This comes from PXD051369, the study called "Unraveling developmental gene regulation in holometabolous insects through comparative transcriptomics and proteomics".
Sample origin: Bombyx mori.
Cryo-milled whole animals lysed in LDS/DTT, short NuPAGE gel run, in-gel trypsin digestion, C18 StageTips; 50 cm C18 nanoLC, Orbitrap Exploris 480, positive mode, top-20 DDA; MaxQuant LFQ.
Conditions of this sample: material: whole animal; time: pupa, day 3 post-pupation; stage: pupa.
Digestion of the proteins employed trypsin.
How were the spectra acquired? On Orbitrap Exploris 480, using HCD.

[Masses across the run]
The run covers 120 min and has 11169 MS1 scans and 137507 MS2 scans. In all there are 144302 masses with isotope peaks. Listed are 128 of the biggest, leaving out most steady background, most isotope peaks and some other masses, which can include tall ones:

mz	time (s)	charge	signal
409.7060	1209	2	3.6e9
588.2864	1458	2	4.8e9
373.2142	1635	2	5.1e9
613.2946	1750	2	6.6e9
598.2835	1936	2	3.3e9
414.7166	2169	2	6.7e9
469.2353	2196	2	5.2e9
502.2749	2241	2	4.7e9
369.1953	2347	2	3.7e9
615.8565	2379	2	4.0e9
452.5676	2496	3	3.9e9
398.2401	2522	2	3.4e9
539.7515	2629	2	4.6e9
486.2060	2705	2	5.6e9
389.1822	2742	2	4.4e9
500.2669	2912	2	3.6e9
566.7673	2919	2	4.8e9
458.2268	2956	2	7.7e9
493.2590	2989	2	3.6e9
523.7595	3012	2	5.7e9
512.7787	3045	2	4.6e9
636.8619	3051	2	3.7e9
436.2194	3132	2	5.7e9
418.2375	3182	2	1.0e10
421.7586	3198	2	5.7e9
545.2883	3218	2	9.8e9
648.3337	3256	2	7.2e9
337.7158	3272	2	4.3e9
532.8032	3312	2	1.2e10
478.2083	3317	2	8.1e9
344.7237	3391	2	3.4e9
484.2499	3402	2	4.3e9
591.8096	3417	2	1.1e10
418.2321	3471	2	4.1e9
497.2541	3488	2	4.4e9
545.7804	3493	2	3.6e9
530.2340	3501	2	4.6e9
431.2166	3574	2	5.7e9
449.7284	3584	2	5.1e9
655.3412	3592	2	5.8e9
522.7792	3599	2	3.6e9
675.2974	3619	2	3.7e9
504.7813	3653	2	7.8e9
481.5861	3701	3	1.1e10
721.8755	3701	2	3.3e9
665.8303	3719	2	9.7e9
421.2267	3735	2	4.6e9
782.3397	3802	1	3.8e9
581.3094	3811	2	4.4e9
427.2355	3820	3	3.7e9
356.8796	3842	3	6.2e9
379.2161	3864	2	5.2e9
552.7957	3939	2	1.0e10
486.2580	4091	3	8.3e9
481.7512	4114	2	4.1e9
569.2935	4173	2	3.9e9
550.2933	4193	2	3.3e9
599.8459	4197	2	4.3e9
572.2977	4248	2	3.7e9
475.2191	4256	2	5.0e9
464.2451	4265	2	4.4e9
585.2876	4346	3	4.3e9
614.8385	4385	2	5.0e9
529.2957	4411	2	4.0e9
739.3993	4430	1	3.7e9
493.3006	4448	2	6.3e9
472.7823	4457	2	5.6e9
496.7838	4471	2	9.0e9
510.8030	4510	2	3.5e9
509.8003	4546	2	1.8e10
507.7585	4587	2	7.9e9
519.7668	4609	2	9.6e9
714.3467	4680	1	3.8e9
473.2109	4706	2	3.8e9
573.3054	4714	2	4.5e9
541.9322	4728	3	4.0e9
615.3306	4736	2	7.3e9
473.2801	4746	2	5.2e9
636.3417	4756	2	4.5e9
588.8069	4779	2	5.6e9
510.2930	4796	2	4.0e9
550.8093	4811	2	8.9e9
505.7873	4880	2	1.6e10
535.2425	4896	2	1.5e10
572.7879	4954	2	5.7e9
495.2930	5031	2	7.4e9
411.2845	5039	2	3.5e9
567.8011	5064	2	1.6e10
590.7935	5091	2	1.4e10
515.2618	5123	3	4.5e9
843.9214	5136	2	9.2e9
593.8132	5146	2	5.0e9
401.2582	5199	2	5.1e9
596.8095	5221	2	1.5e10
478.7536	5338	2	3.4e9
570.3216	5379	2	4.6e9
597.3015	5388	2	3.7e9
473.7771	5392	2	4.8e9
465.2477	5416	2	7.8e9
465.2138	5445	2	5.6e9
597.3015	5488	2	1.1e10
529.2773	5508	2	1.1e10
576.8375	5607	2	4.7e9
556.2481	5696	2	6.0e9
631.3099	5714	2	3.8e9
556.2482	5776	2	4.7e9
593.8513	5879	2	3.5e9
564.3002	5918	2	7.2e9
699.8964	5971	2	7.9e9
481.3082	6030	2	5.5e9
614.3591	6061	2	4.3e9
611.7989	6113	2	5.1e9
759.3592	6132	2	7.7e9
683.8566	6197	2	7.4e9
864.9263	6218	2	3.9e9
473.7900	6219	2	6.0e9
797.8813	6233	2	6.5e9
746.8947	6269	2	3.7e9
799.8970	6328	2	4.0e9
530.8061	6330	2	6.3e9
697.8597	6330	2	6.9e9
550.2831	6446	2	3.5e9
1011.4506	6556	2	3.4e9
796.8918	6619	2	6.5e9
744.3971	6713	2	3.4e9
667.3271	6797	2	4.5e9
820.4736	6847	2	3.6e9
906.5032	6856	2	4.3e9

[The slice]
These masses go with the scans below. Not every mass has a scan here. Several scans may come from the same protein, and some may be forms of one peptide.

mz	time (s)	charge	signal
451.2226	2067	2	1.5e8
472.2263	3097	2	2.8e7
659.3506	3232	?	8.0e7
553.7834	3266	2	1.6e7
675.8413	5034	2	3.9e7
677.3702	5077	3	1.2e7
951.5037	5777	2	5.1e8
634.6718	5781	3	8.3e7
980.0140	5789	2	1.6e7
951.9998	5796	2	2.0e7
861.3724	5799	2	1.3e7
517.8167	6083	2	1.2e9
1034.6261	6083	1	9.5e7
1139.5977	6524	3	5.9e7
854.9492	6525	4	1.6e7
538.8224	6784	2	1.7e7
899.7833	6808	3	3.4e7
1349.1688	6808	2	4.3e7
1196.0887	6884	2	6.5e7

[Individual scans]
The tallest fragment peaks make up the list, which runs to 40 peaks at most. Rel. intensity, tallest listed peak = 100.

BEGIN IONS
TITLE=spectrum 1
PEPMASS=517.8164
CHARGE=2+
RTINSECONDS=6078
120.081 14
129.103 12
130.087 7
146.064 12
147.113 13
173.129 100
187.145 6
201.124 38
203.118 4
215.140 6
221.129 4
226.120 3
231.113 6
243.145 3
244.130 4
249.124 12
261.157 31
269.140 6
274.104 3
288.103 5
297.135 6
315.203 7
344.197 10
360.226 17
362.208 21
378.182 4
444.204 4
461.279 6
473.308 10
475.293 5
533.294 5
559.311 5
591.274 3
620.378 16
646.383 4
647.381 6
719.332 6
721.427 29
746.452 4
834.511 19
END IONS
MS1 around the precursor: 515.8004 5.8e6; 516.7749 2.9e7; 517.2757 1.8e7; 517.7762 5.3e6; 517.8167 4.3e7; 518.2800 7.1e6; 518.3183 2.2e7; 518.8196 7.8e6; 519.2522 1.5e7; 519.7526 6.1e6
Peptide call: SLITFLVNK (prob. 0.99)
From: EndoU domain-containing protein (101740108, A0A8R2APU2)
Interpreted peaks:
* 120.081 = Imm-F
* 129.103 = y1-H2O
* 130.087 = y1-NH3
* 147.113 = y1
* 173.129 = a2
* 187.145 = internal-IT-CO
* 201.124 = b2
* 215.140 = internal-IT
* 221.129 = internal-TF-CO
* 231.113 = internal-TF-H2O
* 243.145 = y2-H2O
* 244.130 = y2-NH3
* 249.124 = internal-TF
* 261.157 = y2
* 344.197 = internal-ITF-H2O
* 360.226 = y3
* 362.208 = internal-ITF
* 461.279 = internal-TFLV
* 473.308 = y4
* 475.293 = internal-LITF
* 620.378 = y5
* 721.427 = y6
* 834.511 = y7

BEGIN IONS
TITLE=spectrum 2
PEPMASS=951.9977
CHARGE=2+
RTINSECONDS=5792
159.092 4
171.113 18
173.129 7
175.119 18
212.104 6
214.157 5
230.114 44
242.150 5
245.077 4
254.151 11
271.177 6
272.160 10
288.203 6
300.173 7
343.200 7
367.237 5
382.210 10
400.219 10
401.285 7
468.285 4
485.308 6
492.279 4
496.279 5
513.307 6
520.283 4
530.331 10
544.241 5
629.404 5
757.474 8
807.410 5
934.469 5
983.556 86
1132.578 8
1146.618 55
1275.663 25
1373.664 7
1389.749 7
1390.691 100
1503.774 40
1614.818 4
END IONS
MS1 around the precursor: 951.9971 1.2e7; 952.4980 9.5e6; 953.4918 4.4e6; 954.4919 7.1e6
Peptide call: GITQLN[Deamidated]EYPEQVELLR (prob. 0.99)
From: EndoU domain-containing protein (101740108, A0A8R2APU2)
Interpreted peaks:
* 171.113 = b2
* 175.119 = y1
* 212.104 = internal-TQ-H2O
* 214.157 = internal-QL-CO
* 230.114 = internal-TQ
* 242.150 = internal-QL
* 245.077 = internal-N[Deamidated]E
* 254.151 = b3-H2O
* 271.177 = y2-NH3
* 272.160 = b3
* 288.203 = y2
* 343.200 = internal-ITQ
* 382.210 = b4-H2O
* 400.219 = b4
* 401.285 = y3
* 485.308 = a5
* 492.279 = y8 2+
* 496.279 = b5-NH3
* 513.307 = b5
* 530.331 = y4
* 629.404 = y5
* 807.410 = y13-H2O 2+
* 983.556 = y8
* 1146.618 = y9
* 1275.663 = y10
* 1373.664 = b12
* 1390.691 = y11
* 1503.774 = y12
* 1614.818 = y13-NH3

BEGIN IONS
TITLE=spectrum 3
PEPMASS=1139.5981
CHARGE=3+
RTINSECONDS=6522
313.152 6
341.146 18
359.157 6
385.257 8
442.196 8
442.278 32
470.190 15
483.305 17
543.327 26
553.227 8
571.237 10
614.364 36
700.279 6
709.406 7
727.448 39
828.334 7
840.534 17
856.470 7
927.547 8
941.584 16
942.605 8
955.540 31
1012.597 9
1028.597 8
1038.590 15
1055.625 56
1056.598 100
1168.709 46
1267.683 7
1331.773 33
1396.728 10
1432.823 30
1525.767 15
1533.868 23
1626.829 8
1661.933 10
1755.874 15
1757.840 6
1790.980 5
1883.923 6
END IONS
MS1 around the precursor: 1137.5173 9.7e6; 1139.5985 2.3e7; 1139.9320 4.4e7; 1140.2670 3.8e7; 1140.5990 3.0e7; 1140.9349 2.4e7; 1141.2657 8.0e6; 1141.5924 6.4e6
Peptide call: NVIRPEFVTPNEETEQTTYINTILATGPIR (prob. 0.99)
From: EndoU domain-containing protein (101740108, A0A8R2APU2)
Interpreted peaks:
* 313.152 = internal-TPN
* 341.146 = internal-PNE
* 359.157 = internal-TEQ
* 385.257 = y3
* 442.196 = internal-TPNE
* 442.278 = y4
* 470.190 = internal-PNEE
* 483.305 = b4
* 543.327 = y5
* 571.237 = internal-PNEET
* 614.364 = y6
* 700.279 = internal-PNEETE
* 709.406 = b6
* 727.448 = y7
* 840.534 = y8
* 856.470 = b7
* 927.547 = a8
* 941.584 = y9
* 955.540 = b8
* 1028.597 = a9
* 1055.625 = y10
* 1056.598 = b9
* 1168.709 = y11
* 1267.683 = b11
* 1331.773 = y12
* 1396.728 = b12
* 1432.823 = y13
* 1525.767 = b13
* 1533.868 = y14
* 1626.829 = b14
* 1661.933 = y15
* 1755.874 = b15
* 1790.980 = y16
* 1883.923 = b16

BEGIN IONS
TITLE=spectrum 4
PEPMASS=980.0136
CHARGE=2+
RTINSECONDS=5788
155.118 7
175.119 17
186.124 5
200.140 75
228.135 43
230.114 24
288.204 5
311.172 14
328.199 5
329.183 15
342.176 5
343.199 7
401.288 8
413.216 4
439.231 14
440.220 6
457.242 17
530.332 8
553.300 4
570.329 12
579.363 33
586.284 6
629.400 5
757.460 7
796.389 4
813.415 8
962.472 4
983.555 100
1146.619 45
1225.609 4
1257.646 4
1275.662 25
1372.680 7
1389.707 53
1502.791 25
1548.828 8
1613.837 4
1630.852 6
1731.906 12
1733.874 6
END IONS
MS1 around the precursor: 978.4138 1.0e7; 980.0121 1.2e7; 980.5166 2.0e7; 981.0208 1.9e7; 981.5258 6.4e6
Against scan 2, this peptide measures about 56.03 Da heavier. Recurring here: that scan's y1, y2, y3, y4, y5, y8, y9 and y10.
Peptide call: [Carbamidomethyl]-GITQLNEYPEQVELLR (prob. 0.60)
From: EndoU domain-containing protein (101740108, A0A8R2APU2), if the peptide is right
Interpreted peaks:
* 175.119 = y1
* 200.140 = a2
* 228.135 = b2
* 230.114 = internal-TQ
* 288.204 = y2
* 311.172 = b3-H2O
* 329.183 = b3
* 343.199 = internal-ITQ
* 401.288 = y3
* 439.231 = b4-H2O
* 440.220 = b4-NH3
* 457.242 = b4
* 530.332 = y4
* 553.300 = b5-NH3
* 570.329 = b5
* 629.400 = y5
* 757.460 = y6
* 796.389 = b7-NH3
* 813.415 = b7
* 983.555 = y8
* 1146.619 = y9
* 1257.646 = y10-H2O
* 1275.662 = y10
* 1372.680 = y11-NH3
* 1389.707 = y11
* 1502.791 = y12
* 1630.852 = y13
* 1731.906 = y14

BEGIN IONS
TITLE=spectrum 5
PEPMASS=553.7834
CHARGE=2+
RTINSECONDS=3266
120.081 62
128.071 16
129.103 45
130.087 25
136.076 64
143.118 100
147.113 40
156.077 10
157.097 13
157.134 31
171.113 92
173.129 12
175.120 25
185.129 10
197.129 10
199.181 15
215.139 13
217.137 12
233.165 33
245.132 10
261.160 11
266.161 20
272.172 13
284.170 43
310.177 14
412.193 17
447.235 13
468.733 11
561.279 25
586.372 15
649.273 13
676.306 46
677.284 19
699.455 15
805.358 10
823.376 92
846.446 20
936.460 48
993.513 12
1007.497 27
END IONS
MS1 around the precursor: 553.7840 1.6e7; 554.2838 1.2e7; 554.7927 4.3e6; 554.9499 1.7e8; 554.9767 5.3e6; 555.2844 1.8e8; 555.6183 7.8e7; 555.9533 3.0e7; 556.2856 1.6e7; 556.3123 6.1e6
Peptide call: VALFDNYHK (prob. 0.99)
From: EndoU domain-containing protein (101740108, A0A8R2APU2)
Interpreted peaks:
* 120.081 = Imm-F
* 129.103 = y1-H2O
* 130.087 = y1-NH3
* 136.076 = Imm-Y
* 143.118 = a2
* 147.113 = y1
* 157.134 = internal-AL-CO
* 171.113 = b2
* 185.129 = internal-AL
* 233.165 = internal-LF-CO
* 261.160 = internal-LF
* 266.161 = y2-H2O
* 284.170 = y2
* 412.193 = y6 2+
* 447.235 = y3
* 468.733 = y7 2+
* 561.279 = y4
* 676.306 = y5
* 805.358 = y6-H2O
* 823.376 = y6
* 936.460 = y7
* 1007.497 = y8

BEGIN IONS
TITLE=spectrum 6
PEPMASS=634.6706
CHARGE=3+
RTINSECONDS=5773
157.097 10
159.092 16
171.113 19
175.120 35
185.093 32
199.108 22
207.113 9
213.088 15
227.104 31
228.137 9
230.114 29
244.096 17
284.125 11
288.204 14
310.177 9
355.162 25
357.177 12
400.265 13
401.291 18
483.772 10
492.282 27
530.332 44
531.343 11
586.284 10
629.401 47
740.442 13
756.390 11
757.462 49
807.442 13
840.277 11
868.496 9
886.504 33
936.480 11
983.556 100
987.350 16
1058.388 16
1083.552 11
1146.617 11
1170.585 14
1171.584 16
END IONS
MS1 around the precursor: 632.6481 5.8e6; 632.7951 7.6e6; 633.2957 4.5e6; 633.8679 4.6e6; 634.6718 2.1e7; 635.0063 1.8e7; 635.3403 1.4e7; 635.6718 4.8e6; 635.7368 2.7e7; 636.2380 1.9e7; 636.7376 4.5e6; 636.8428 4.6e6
Compared with scan 2, the neutral mass is about 0.99 Da lighter. Shared peaks include that scan's y1, y2, y3, y4, y5, y8, y8 2+ and y9.
Peptide call: GITQLNEYPEQVELLR (prob. 0.99)
From: EndoU domain-containing protein (101740108, A0A8R2APU2)
Interpreted peaks:
* 171.113 = b2
* 175.120 = y1
* 199.108 = internal-PE-CO
* 227.104 = internal-PE
* 228.137 = internal-LN
* 230.114 = internal-TQ
* 244.096 = internal-NE
* 288.204 = y2
* 355.162 = internal-PEQ
* 357.177 = internal-LNE
* 401.291 = y3
* 483.772 = y8-NH3 2+
* 492.282 = y8 2+
* 530.332 = y4
* 629.401 = y5
* 756.390 = b7
* 757.462 = y6
* 868.496 = y7-H2O
* 886.504 = y7
* 983.556 = y8
* 1146.617 = y9

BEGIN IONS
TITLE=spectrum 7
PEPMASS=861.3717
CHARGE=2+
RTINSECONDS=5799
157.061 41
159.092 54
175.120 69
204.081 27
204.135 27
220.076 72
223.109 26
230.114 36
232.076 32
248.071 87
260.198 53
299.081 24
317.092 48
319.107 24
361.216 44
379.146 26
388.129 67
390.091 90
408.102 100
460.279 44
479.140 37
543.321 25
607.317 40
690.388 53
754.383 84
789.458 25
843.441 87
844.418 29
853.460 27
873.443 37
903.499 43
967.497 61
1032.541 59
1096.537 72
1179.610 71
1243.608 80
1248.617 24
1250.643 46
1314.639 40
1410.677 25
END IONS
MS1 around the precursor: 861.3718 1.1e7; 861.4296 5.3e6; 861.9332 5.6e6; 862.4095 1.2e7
Peptide call: C[Carbamidomethyl]SC[Carbamidomethyl]AFENVFM[Oxidation]AELK (prob. 0.99)
From: EndoU domain-containing protein (101740108, A0A8R2APU2)
Interpreted peaks:
* 204.081 = internal-C[Carbamidomethyl]A-CO
* 220.076 = a2
* 232.076 = internal-C[Carbamidomethyl]A
* 248.071 = b2
* 260.198 = y2
* 319.107 = internal-SC[Carbamidomethyl]A
* 379.146 = internal-C[Carbamidomethyl]AF
* 390.091 = b3-H2O
* 408.102 = b3
* 460.279 = y4
* 479.140 = b4
* 607.317 = y5
* 690.388 = y6-CH4SO
* 754.383 = y6
* 789.458 = y7-CH4SO
* 853.460 = y7
* 903.499 = y8-CH4SO
* 967.497 = y8
* 1032.541 = y9-CH4SO
* 1096.537 = y9
* 1179.610 = y10-CH4SO
* 1243.608 = y10
* 1250.643 = y11-CH4SO
* 1314.639 = y11
* 1410.677 = y12-CH4SO

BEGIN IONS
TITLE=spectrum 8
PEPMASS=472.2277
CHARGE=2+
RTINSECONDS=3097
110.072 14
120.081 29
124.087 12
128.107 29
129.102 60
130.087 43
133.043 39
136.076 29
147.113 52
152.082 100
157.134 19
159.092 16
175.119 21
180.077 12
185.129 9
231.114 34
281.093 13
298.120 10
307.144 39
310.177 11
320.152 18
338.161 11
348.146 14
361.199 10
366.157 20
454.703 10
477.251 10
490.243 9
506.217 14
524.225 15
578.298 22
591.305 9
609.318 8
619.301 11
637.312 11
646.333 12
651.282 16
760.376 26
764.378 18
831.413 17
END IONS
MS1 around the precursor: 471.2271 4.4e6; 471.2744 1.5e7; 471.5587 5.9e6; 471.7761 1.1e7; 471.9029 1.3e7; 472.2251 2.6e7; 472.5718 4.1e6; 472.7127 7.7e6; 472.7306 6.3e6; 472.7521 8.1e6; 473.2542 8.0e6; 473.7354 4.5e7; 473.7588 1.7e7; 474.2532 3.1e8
Peptide call: [Acetyl]-HWTGLC[Carbamidomethyl]K (prob. 0.90)
From: EndoU domain-containing protein (101740108, A0A8R2APU2)
Interpreted peaks:
* 110.072 = Imm-H
* 129.102 = y1-H2O
* 130.087 = y1-NH3
* 133.043 = Imm-C(cam)
* 147.113 = y1
* 152.082 = a1
* 159.092 = Imm-W
* 180.077 = b1
* 307.144 = y2
* 338.161 = a2
* 348.146 = b2-H2O
* 366.157 = b2
* 477.251 = y4
* 506.217 = b4-H2O
* 524.225 = b4
* 578.298 = y5
* 609.318 = a5
* 619.301 = b5-H2O
* 637.312 = b5
* 764.378 = y6

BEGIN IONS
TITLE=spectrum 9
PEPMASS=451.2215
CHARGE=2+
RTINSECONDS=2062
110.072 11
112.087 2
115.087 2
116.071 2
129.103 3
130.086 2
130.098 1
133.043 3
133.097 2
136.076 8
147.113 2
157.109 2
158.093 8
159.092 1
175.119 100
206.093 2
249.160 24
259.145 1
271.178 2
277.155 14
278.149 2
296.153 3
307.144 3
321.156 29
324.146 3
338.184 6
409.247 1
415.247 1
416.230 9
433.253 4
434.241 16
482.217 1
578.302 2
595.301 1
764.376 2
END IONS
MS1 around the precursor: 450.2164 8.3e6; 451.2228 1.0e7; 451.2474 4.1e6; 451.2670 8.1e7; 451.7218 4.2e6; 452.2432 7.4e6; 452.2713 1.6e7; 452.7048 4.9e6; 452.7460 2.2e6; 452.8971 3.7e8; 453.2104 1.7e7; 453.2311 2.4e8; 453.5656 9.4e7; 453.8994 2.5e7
Compared with scan 8, the neutral mass is about 42.01 Da lighter. Shared peaks include scan 8's y1, y2, y5 and y6. Shifted by that mass: scan 8's b2 to 324.146, b4 to 482.217, b5 to 595.301.
Peptide call: HWTGLC[Carbamidomethyl]K (prob. 0.90)
From: EndoU domain-containing protein (101740108, A0A8R2APU2)
Interpreted peaks:
* 110.072 = Imm-H
* 129.103 = y1-H2O
* 130.086 = y1-NH3
* 133.043 = Imm-C(cam)
* 147.113 = y1
* 159.092 = Imm-W
* 296.153 = a2
* 307.144 = y2
* 324.146 = b2
* 482.217 = b4
* 578.302 = y5
* 595.301 = b5
* 764.376 = y6

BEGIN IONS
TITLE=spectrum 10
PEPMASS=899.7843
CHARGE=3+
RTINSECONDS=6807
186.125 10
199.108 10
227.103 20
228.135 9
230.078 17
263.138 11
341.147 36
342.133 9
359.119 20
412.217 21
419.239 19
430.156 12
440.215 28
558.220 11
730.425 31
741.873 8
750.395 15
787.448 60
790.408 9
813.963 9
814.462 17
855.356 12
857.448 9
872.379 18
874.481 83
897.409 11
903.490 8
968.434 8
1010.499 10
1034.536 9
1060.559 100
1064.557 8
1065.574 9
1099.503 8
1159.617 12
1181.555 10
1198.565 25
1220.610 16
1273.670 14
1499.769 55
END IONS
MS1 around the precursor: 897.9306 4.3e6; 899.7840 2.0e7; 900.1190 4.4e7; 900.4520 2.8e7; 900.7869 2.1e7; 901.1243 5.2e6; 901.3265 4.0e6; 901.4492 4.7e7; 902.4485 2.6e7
Peptide call: NDEAQSNLLNVPENVWSGPTIRPF (prob. 0.99)
From: EndoU domain-containing protein (101740108, A0A8R2APU2)
Interpreted peaks:
* 199.108 = internal-PT
* 227.103 = internal-PE
* 228.135 = internal-NL
* 230.078 = b2
* 263.138 = y2
* 341.147 = internal-PEN
* 359.119 = b3
* 419.239 = y3
* 430.156 = b4
* 440.215 = internal-NVPE
* 558.220 = b5
* 730.425 = y6
* 741.873 = y13-NH3 2+
* 750.395 = y13 2+
* 787.448 = y7
* 855.356 = b8-NH3
* 857.448 = y8-NH3
* 872.379 = b8
* 874.481 = y8
* 968.434 = b9-NH3
* 1060.559 = y9
* 1099.503 = b10
* 1159.617 = y10
* 1181.555 = b11-NH3
* 1198.565 = b11
* 1273.670 = y11
* 1499.769 = y13

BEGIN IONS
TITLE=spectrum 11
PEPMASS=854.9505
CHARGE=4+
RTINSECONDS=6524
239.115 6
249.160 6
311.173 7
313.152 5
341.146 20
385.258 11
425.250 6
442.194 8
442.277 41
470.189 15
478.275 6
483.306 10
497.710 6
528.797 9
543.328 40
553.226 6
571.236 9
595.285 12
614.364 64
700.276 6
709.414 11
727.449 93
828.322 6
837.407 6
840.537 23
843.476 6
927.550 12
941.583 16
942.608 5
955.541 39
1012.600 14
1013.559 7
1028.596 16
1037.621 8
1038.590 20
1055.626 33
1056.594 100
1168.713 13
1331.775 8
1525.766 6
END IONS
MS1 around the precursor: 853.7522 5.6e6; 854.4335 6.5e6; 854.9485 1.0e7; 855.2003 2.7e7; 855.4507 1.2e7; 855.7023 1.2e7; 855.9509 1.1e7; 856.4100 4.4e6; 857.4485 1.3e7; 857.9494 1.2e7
The same neutral mass as scan 3, at another charge and at about the same time. The peaks in common include scan 3's y5, y6, y7, y8, y9, y10, y11 and y12.
Peptide call: NVIRPEFVTPNEETEQTTYINTILATGPIR (prob. 0.90)
From: EndoU domain-containing protein (101740108, A0A8R2APU2)
Interpreted peaks:
* 313.152 = internal-TPN
* 341.146 = internal-PNE
* 385.258 = y3
* 425.250 = y4-NH3
* 442.194 = internal-TPNE
* 442.277 = y4
* 470.189 = internal-PNEE
* 478.275 = b8 2+
* 483.306 = b4
* 528.797 = b9 2+
* 543.328 = y5
* 571.236 = internal-PNEET
* 614.364 = y6
* 727.449 = y7
* 840.537 = y8
* 927.550 = a8
* 941.583 = y9
* 955.541 = b8
* 1028.596 = a9
* 1037.621 = y10-H2O
* 1055.626 = y10
* 1056.594 = b9
* 1168.713 = y11
* 1331.775 = y12
* 1525.766 = b13

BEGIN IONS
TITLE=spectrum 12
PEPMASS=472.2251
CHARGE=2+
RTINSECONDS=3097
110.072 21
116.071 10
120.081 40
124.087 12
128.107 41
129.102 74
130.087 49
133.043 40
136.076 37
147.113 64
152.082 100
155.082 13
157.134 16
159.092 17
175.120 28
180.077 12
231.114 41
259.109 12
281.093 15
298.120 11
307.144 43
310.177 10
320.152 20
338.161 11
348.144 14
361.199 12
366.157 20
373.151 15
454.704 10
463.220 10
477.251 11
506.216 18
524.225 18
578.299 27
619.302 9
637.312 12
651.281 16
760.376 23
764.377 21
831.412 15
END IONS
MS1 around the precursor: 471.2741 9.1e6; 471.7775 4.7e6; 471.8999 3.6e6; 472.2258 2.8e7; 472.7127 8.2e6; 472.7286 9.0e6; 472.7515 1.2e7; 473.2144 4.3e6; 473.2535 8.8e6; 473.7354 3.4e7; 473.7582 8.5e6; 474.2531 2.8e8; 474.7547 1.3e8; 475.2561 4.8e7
Same precursor as scan 8 and at about the same time. Shared peaks include that scan's b2, b4, b5, y1, y2, y4, y5 and y6.
Peptide call: [Acetyl]-HWTGLC[Carbamidomethyl]K (prob. 0.90)
From: EndoU domain-containing protein (101740108, A0A8R2APU2)
Interpreted peaks:
* 110.072 = Imm-H
* 129.102 = y1-H2O
* 130.087 = y1-NH3
* 133.043 = Imm-C(cam)
* 147.113 = y1
* 152.082 = a1
* 159.092 = Imm-W
* 180.077 = b1
* 307.144 = y2
* 338.161 = a2
* 348.144 = b2-H2O
* 366.157 = b2
* 463.220 = p-H2O 2+
* 477.251 = y4
* 506.216 = b4-H2O
* 524.225 = b4
* 578.299 = y5
* 619.302 = b5-H2O
* 637.312 = b5
* 764.377 = y6

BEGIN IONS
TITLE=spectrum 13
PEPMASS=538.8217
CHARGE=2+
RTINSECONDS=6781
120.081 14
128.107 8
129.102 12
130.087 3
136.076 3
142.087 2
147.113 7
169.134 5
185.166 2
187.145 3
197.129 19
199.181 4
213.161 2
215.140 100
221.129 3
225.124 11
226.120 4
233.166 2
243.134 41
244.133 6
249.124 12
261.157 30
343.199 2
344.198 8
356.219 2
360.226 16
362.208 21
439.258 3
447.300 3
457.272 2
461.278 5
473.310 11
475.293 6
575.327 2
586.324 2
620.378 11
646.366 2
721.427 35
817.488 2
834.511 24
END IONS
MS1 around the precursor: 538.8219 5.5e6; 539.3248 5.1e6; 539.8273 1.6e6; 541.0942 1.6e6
Compared with scan 1, this peptide measures about 42.01 Da heavier. The peaks in common include that scan's y1, y2, y3, y4, y5, y6 and y7. Moved by the same mass: scan 1's b2 to 243.134.
Peptide call: [Acetyl]-SLITFLVNK (prob. 0.85)
From: EndoU domain-containing protein (101740108, A0A8R2APU2)
Interpreted peaks:
* 120.081 = Imm-F
* 129.102 = y1-H2O
* 130.087 = y1-NH3
* 147.113 = y1
* 185.166 = internal-LV-CO
* 213.161 = internal-LV
* 215.140 = a2
* 221.129 = internal-TF-CO
* 225.124 = b2-H2O
* 243.134 = b2
* 244.133 = y2-NH3
* 249.124 = internal-TF
* 261.157 = y2
* 343.199 = y3-NH3
* 344.198 = internal-ITF-H2O
* 356.219 = b3
* 360.226 = y3
* 362.208 = internal-ITF
* 439.258 = b4-H2O
* 461.278 = internal-TFLV
* 473.310 = y4
* 475.293 = internal-LITF
* 586.324 = b5-H2O
* 620.378 = y5
* 721.427 = y6
* 817.488 = y7-NH3
* 834.511 = y7

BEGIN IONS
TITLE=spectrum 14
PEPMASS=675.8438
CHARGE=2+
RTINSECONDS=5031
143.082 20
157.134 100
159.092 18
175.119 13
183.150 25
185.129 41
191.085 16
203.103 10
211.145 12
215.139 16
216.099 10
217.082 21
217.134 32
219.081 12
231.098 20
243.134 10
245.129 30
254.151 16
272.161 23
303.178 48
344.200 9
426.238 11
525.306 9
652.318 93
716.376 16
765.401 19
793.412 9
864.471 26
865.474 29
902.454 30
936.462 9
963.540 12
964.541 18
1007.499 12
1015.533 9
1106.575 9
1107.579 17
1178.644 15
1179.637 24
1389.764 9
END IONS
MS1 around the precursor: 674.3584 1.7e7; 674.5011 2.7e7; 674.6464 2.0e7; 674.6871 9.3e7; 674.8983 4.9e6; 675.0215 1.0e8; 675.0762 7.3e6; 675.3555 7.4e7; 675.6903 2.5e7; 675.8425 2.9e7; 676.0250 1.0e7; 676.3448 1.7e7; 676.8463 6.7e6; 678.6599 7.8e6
Peptide call: PFVALFDNYHK (prob. 0.50)
From: EndoU domain-containing protein (101740108, A0A8R2APU2), if the peptide is right
Interpreted peaks:
* 217.134 = a2
* 245.129 = b2
* 344.200 = b3
* 936.462 = y7
* 1007.499 = y8
* 1106.575 = y9

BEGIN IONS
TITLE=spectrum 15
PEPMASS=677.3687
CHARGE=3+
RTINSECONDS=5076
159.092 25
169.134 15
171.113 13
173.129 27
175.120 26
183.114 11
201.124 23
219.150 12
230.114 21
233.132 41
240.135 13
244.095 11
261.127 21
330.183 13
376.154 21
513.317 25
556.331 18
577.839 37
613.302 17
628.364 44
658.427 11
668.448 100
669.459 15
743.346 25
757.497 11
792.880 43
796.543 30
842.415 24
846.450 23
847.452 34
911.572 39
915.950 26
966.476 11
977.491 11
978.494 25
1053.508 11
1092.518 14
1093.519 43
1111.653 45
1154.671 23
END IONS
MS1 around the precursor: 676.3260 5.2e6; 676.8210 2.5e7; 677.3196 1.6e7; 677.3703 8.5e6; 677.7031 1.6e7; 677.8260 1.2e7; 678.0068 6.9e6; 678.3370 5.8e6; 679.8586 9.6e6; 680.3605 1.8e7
Against scan 6, this peptide measures about 128.09 Da heavier. Recurring here: that scan's b2. Moved by the same mass, divided by the ion's charge: scan 6's y4 to 658.427 (y5 here), y5 to 757.497 (y6 here), y8 to 1111.653 (y9 here), y8 2+ to 556.331 (y9 2+ here).
Peptide call: GITQLNEYPEQVELLRK (prob. 0.90)
From: EndoU domain-containing protein (101740108, A0A8R2APU2)
Interpreted peaks:
* 171.113 = b2
* 556.331 = y9 2+
* 658.427 = y5
* 757.497 = y6
* 1111.653 = y9

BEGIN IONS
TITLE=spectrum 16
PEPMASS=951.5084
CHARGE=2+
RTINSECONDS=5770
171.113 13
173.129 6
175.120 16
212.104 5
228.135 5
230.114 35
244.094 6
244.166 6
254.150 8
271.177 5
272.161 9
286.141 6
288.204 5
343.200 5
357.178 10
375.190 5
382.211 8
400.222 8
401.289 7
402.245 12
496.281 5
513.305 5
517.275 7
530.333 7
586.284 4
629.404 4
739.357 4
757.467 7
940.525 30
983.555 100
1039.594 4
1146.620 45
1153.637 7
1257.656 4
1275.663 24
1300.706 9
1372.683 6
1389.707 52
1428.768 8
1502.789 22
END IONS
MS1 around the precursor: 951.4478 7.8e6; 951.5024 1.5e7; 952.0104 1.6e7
Same neutral mass as scan 6, at another charge and at about the same time. Shared peaks include scan 6's y1, y2, y3, y4, y5, y6, y8 and y9.
Peptide call: GITQLNEYPEQVELLR (prob. 0.90)
From: EndoU domain-containing protein (101740108, A0A8R2APU2)
Interpreted peaks:
* 171.113 = b2
* 175.120 = y1
* 212.104 = internal-TQ-H2O
* 228.135 = internal-LN
* 230.114 = internal-TQ
* 244.094 = internal-NE
* 244.166 = a3
* 254.150 = b3-H2O
* 271.177 = y2-NH3
* 272.161 = b3
* 288.204 = y2
* 343.200 = internal-ITQ
* 357.178 = internal-LNE
* 382.211 = b4-H2O
* 400.222 = b4
* 401.289 = y3
* 496.281 = b5-NH3
* 513.305 = b5
* 530.333 = y4
* 629.404 = y5
* 757.467 = y6
* 983.555 = y8
* 1146.620 = y9
* 1257.656 = y10-H2O
* 1275.663 = y10
* 1372.683 = b12
* 1389.707 = y11
* 1502.789 = y12

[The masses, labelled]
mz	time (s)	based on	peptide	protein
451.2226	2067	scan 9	HWTGLC[Carbamidomethyl]K	EndoU domain-containing protein (A0A8R2APU2)
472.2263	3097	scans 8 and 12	[Acetyl]-HWTGLC[Carbamidomethyl]K	EndoU domain-containing protein (A0A8R2APU2)
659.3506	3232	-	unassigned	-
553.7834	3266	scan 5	VALFDNYHK	EndoU domain-containing protein (A0A8R2APU2)
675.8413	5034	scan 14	PFVALFDNYHK (uncertain)	EndoU domain-containing protein (A0A8R2APU2), if the peptide is right
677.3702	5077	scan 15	GITQLNEYPEQVELLRK	EndoU domain-containing protein (A0A8R2APU2)
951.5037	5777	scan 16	GITQLNEYPEQVELLR	EndoU domain-containing protein (A0A8R2APU2)
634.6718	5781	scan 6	GITQLNEYPEQVELLR	EndoU domain-containing protein (A0A8R2APU2)
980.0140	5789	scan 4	[Carbamidomethyl]-GITQLNEYPEQVELLR (uncertain)	EndoU domain-containing protein (A0A8R2APU2), if the peptide is right
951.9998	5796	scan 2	GITQLN[Deamidated]EYPEQVELLR	EndoU domain-containing protein (A0A8R2APU2)
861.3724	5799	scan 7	C[Carbamidomethyl]SC[Carbamidomethyl]AFENVFM[Oxidation]AELK	EndoU domain-containing protein (A0A8R2APU2)
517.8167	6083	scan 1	SLITFLVNK	EndoU domain-containing protein (A0A8R2APU2)
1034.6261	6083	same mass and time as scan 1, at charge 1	SLITFLVNK	EndoU domain-containing protein (A0A8R2APU2)
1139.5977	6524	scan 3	NVIRPEFVTPNEETEQTTYINTILATGPIR	EndoU domain-containing protein (A0A8R2APU2)
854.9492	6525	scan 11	NVIRPEFVTPNEETEQTTYINTILATGPIR	EndoU domain-containing protein (A0A8R2APU2)
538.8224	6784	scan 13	[Acetyl]-SLITFLVNK	EndoU domain-containing protein (A0A8R2APU2)
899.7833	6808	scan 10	NDEAQSNLLNVPENVWSGPTIRPF	EndoU domain-containing protein (A0A8R2APU2)
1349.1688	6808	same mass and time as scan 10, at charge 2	NDEAQSNLLNVPENVWSGPTIRPF	EndoU domain-containing protein (A0A8R2APU2)
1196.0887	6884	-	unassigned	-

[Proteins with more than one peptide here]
- Scans 1, 2, 3, 5, 6, 7, 8, 9, 10, 11, 12, 13, 15 and 16: 8 peptides of EndoU domain-containing protein (101740108, A0A8R2APU2). These scans cover residues 119-207 and 216-236 of its 349 residues. Scans 4 and 14 may belong here too.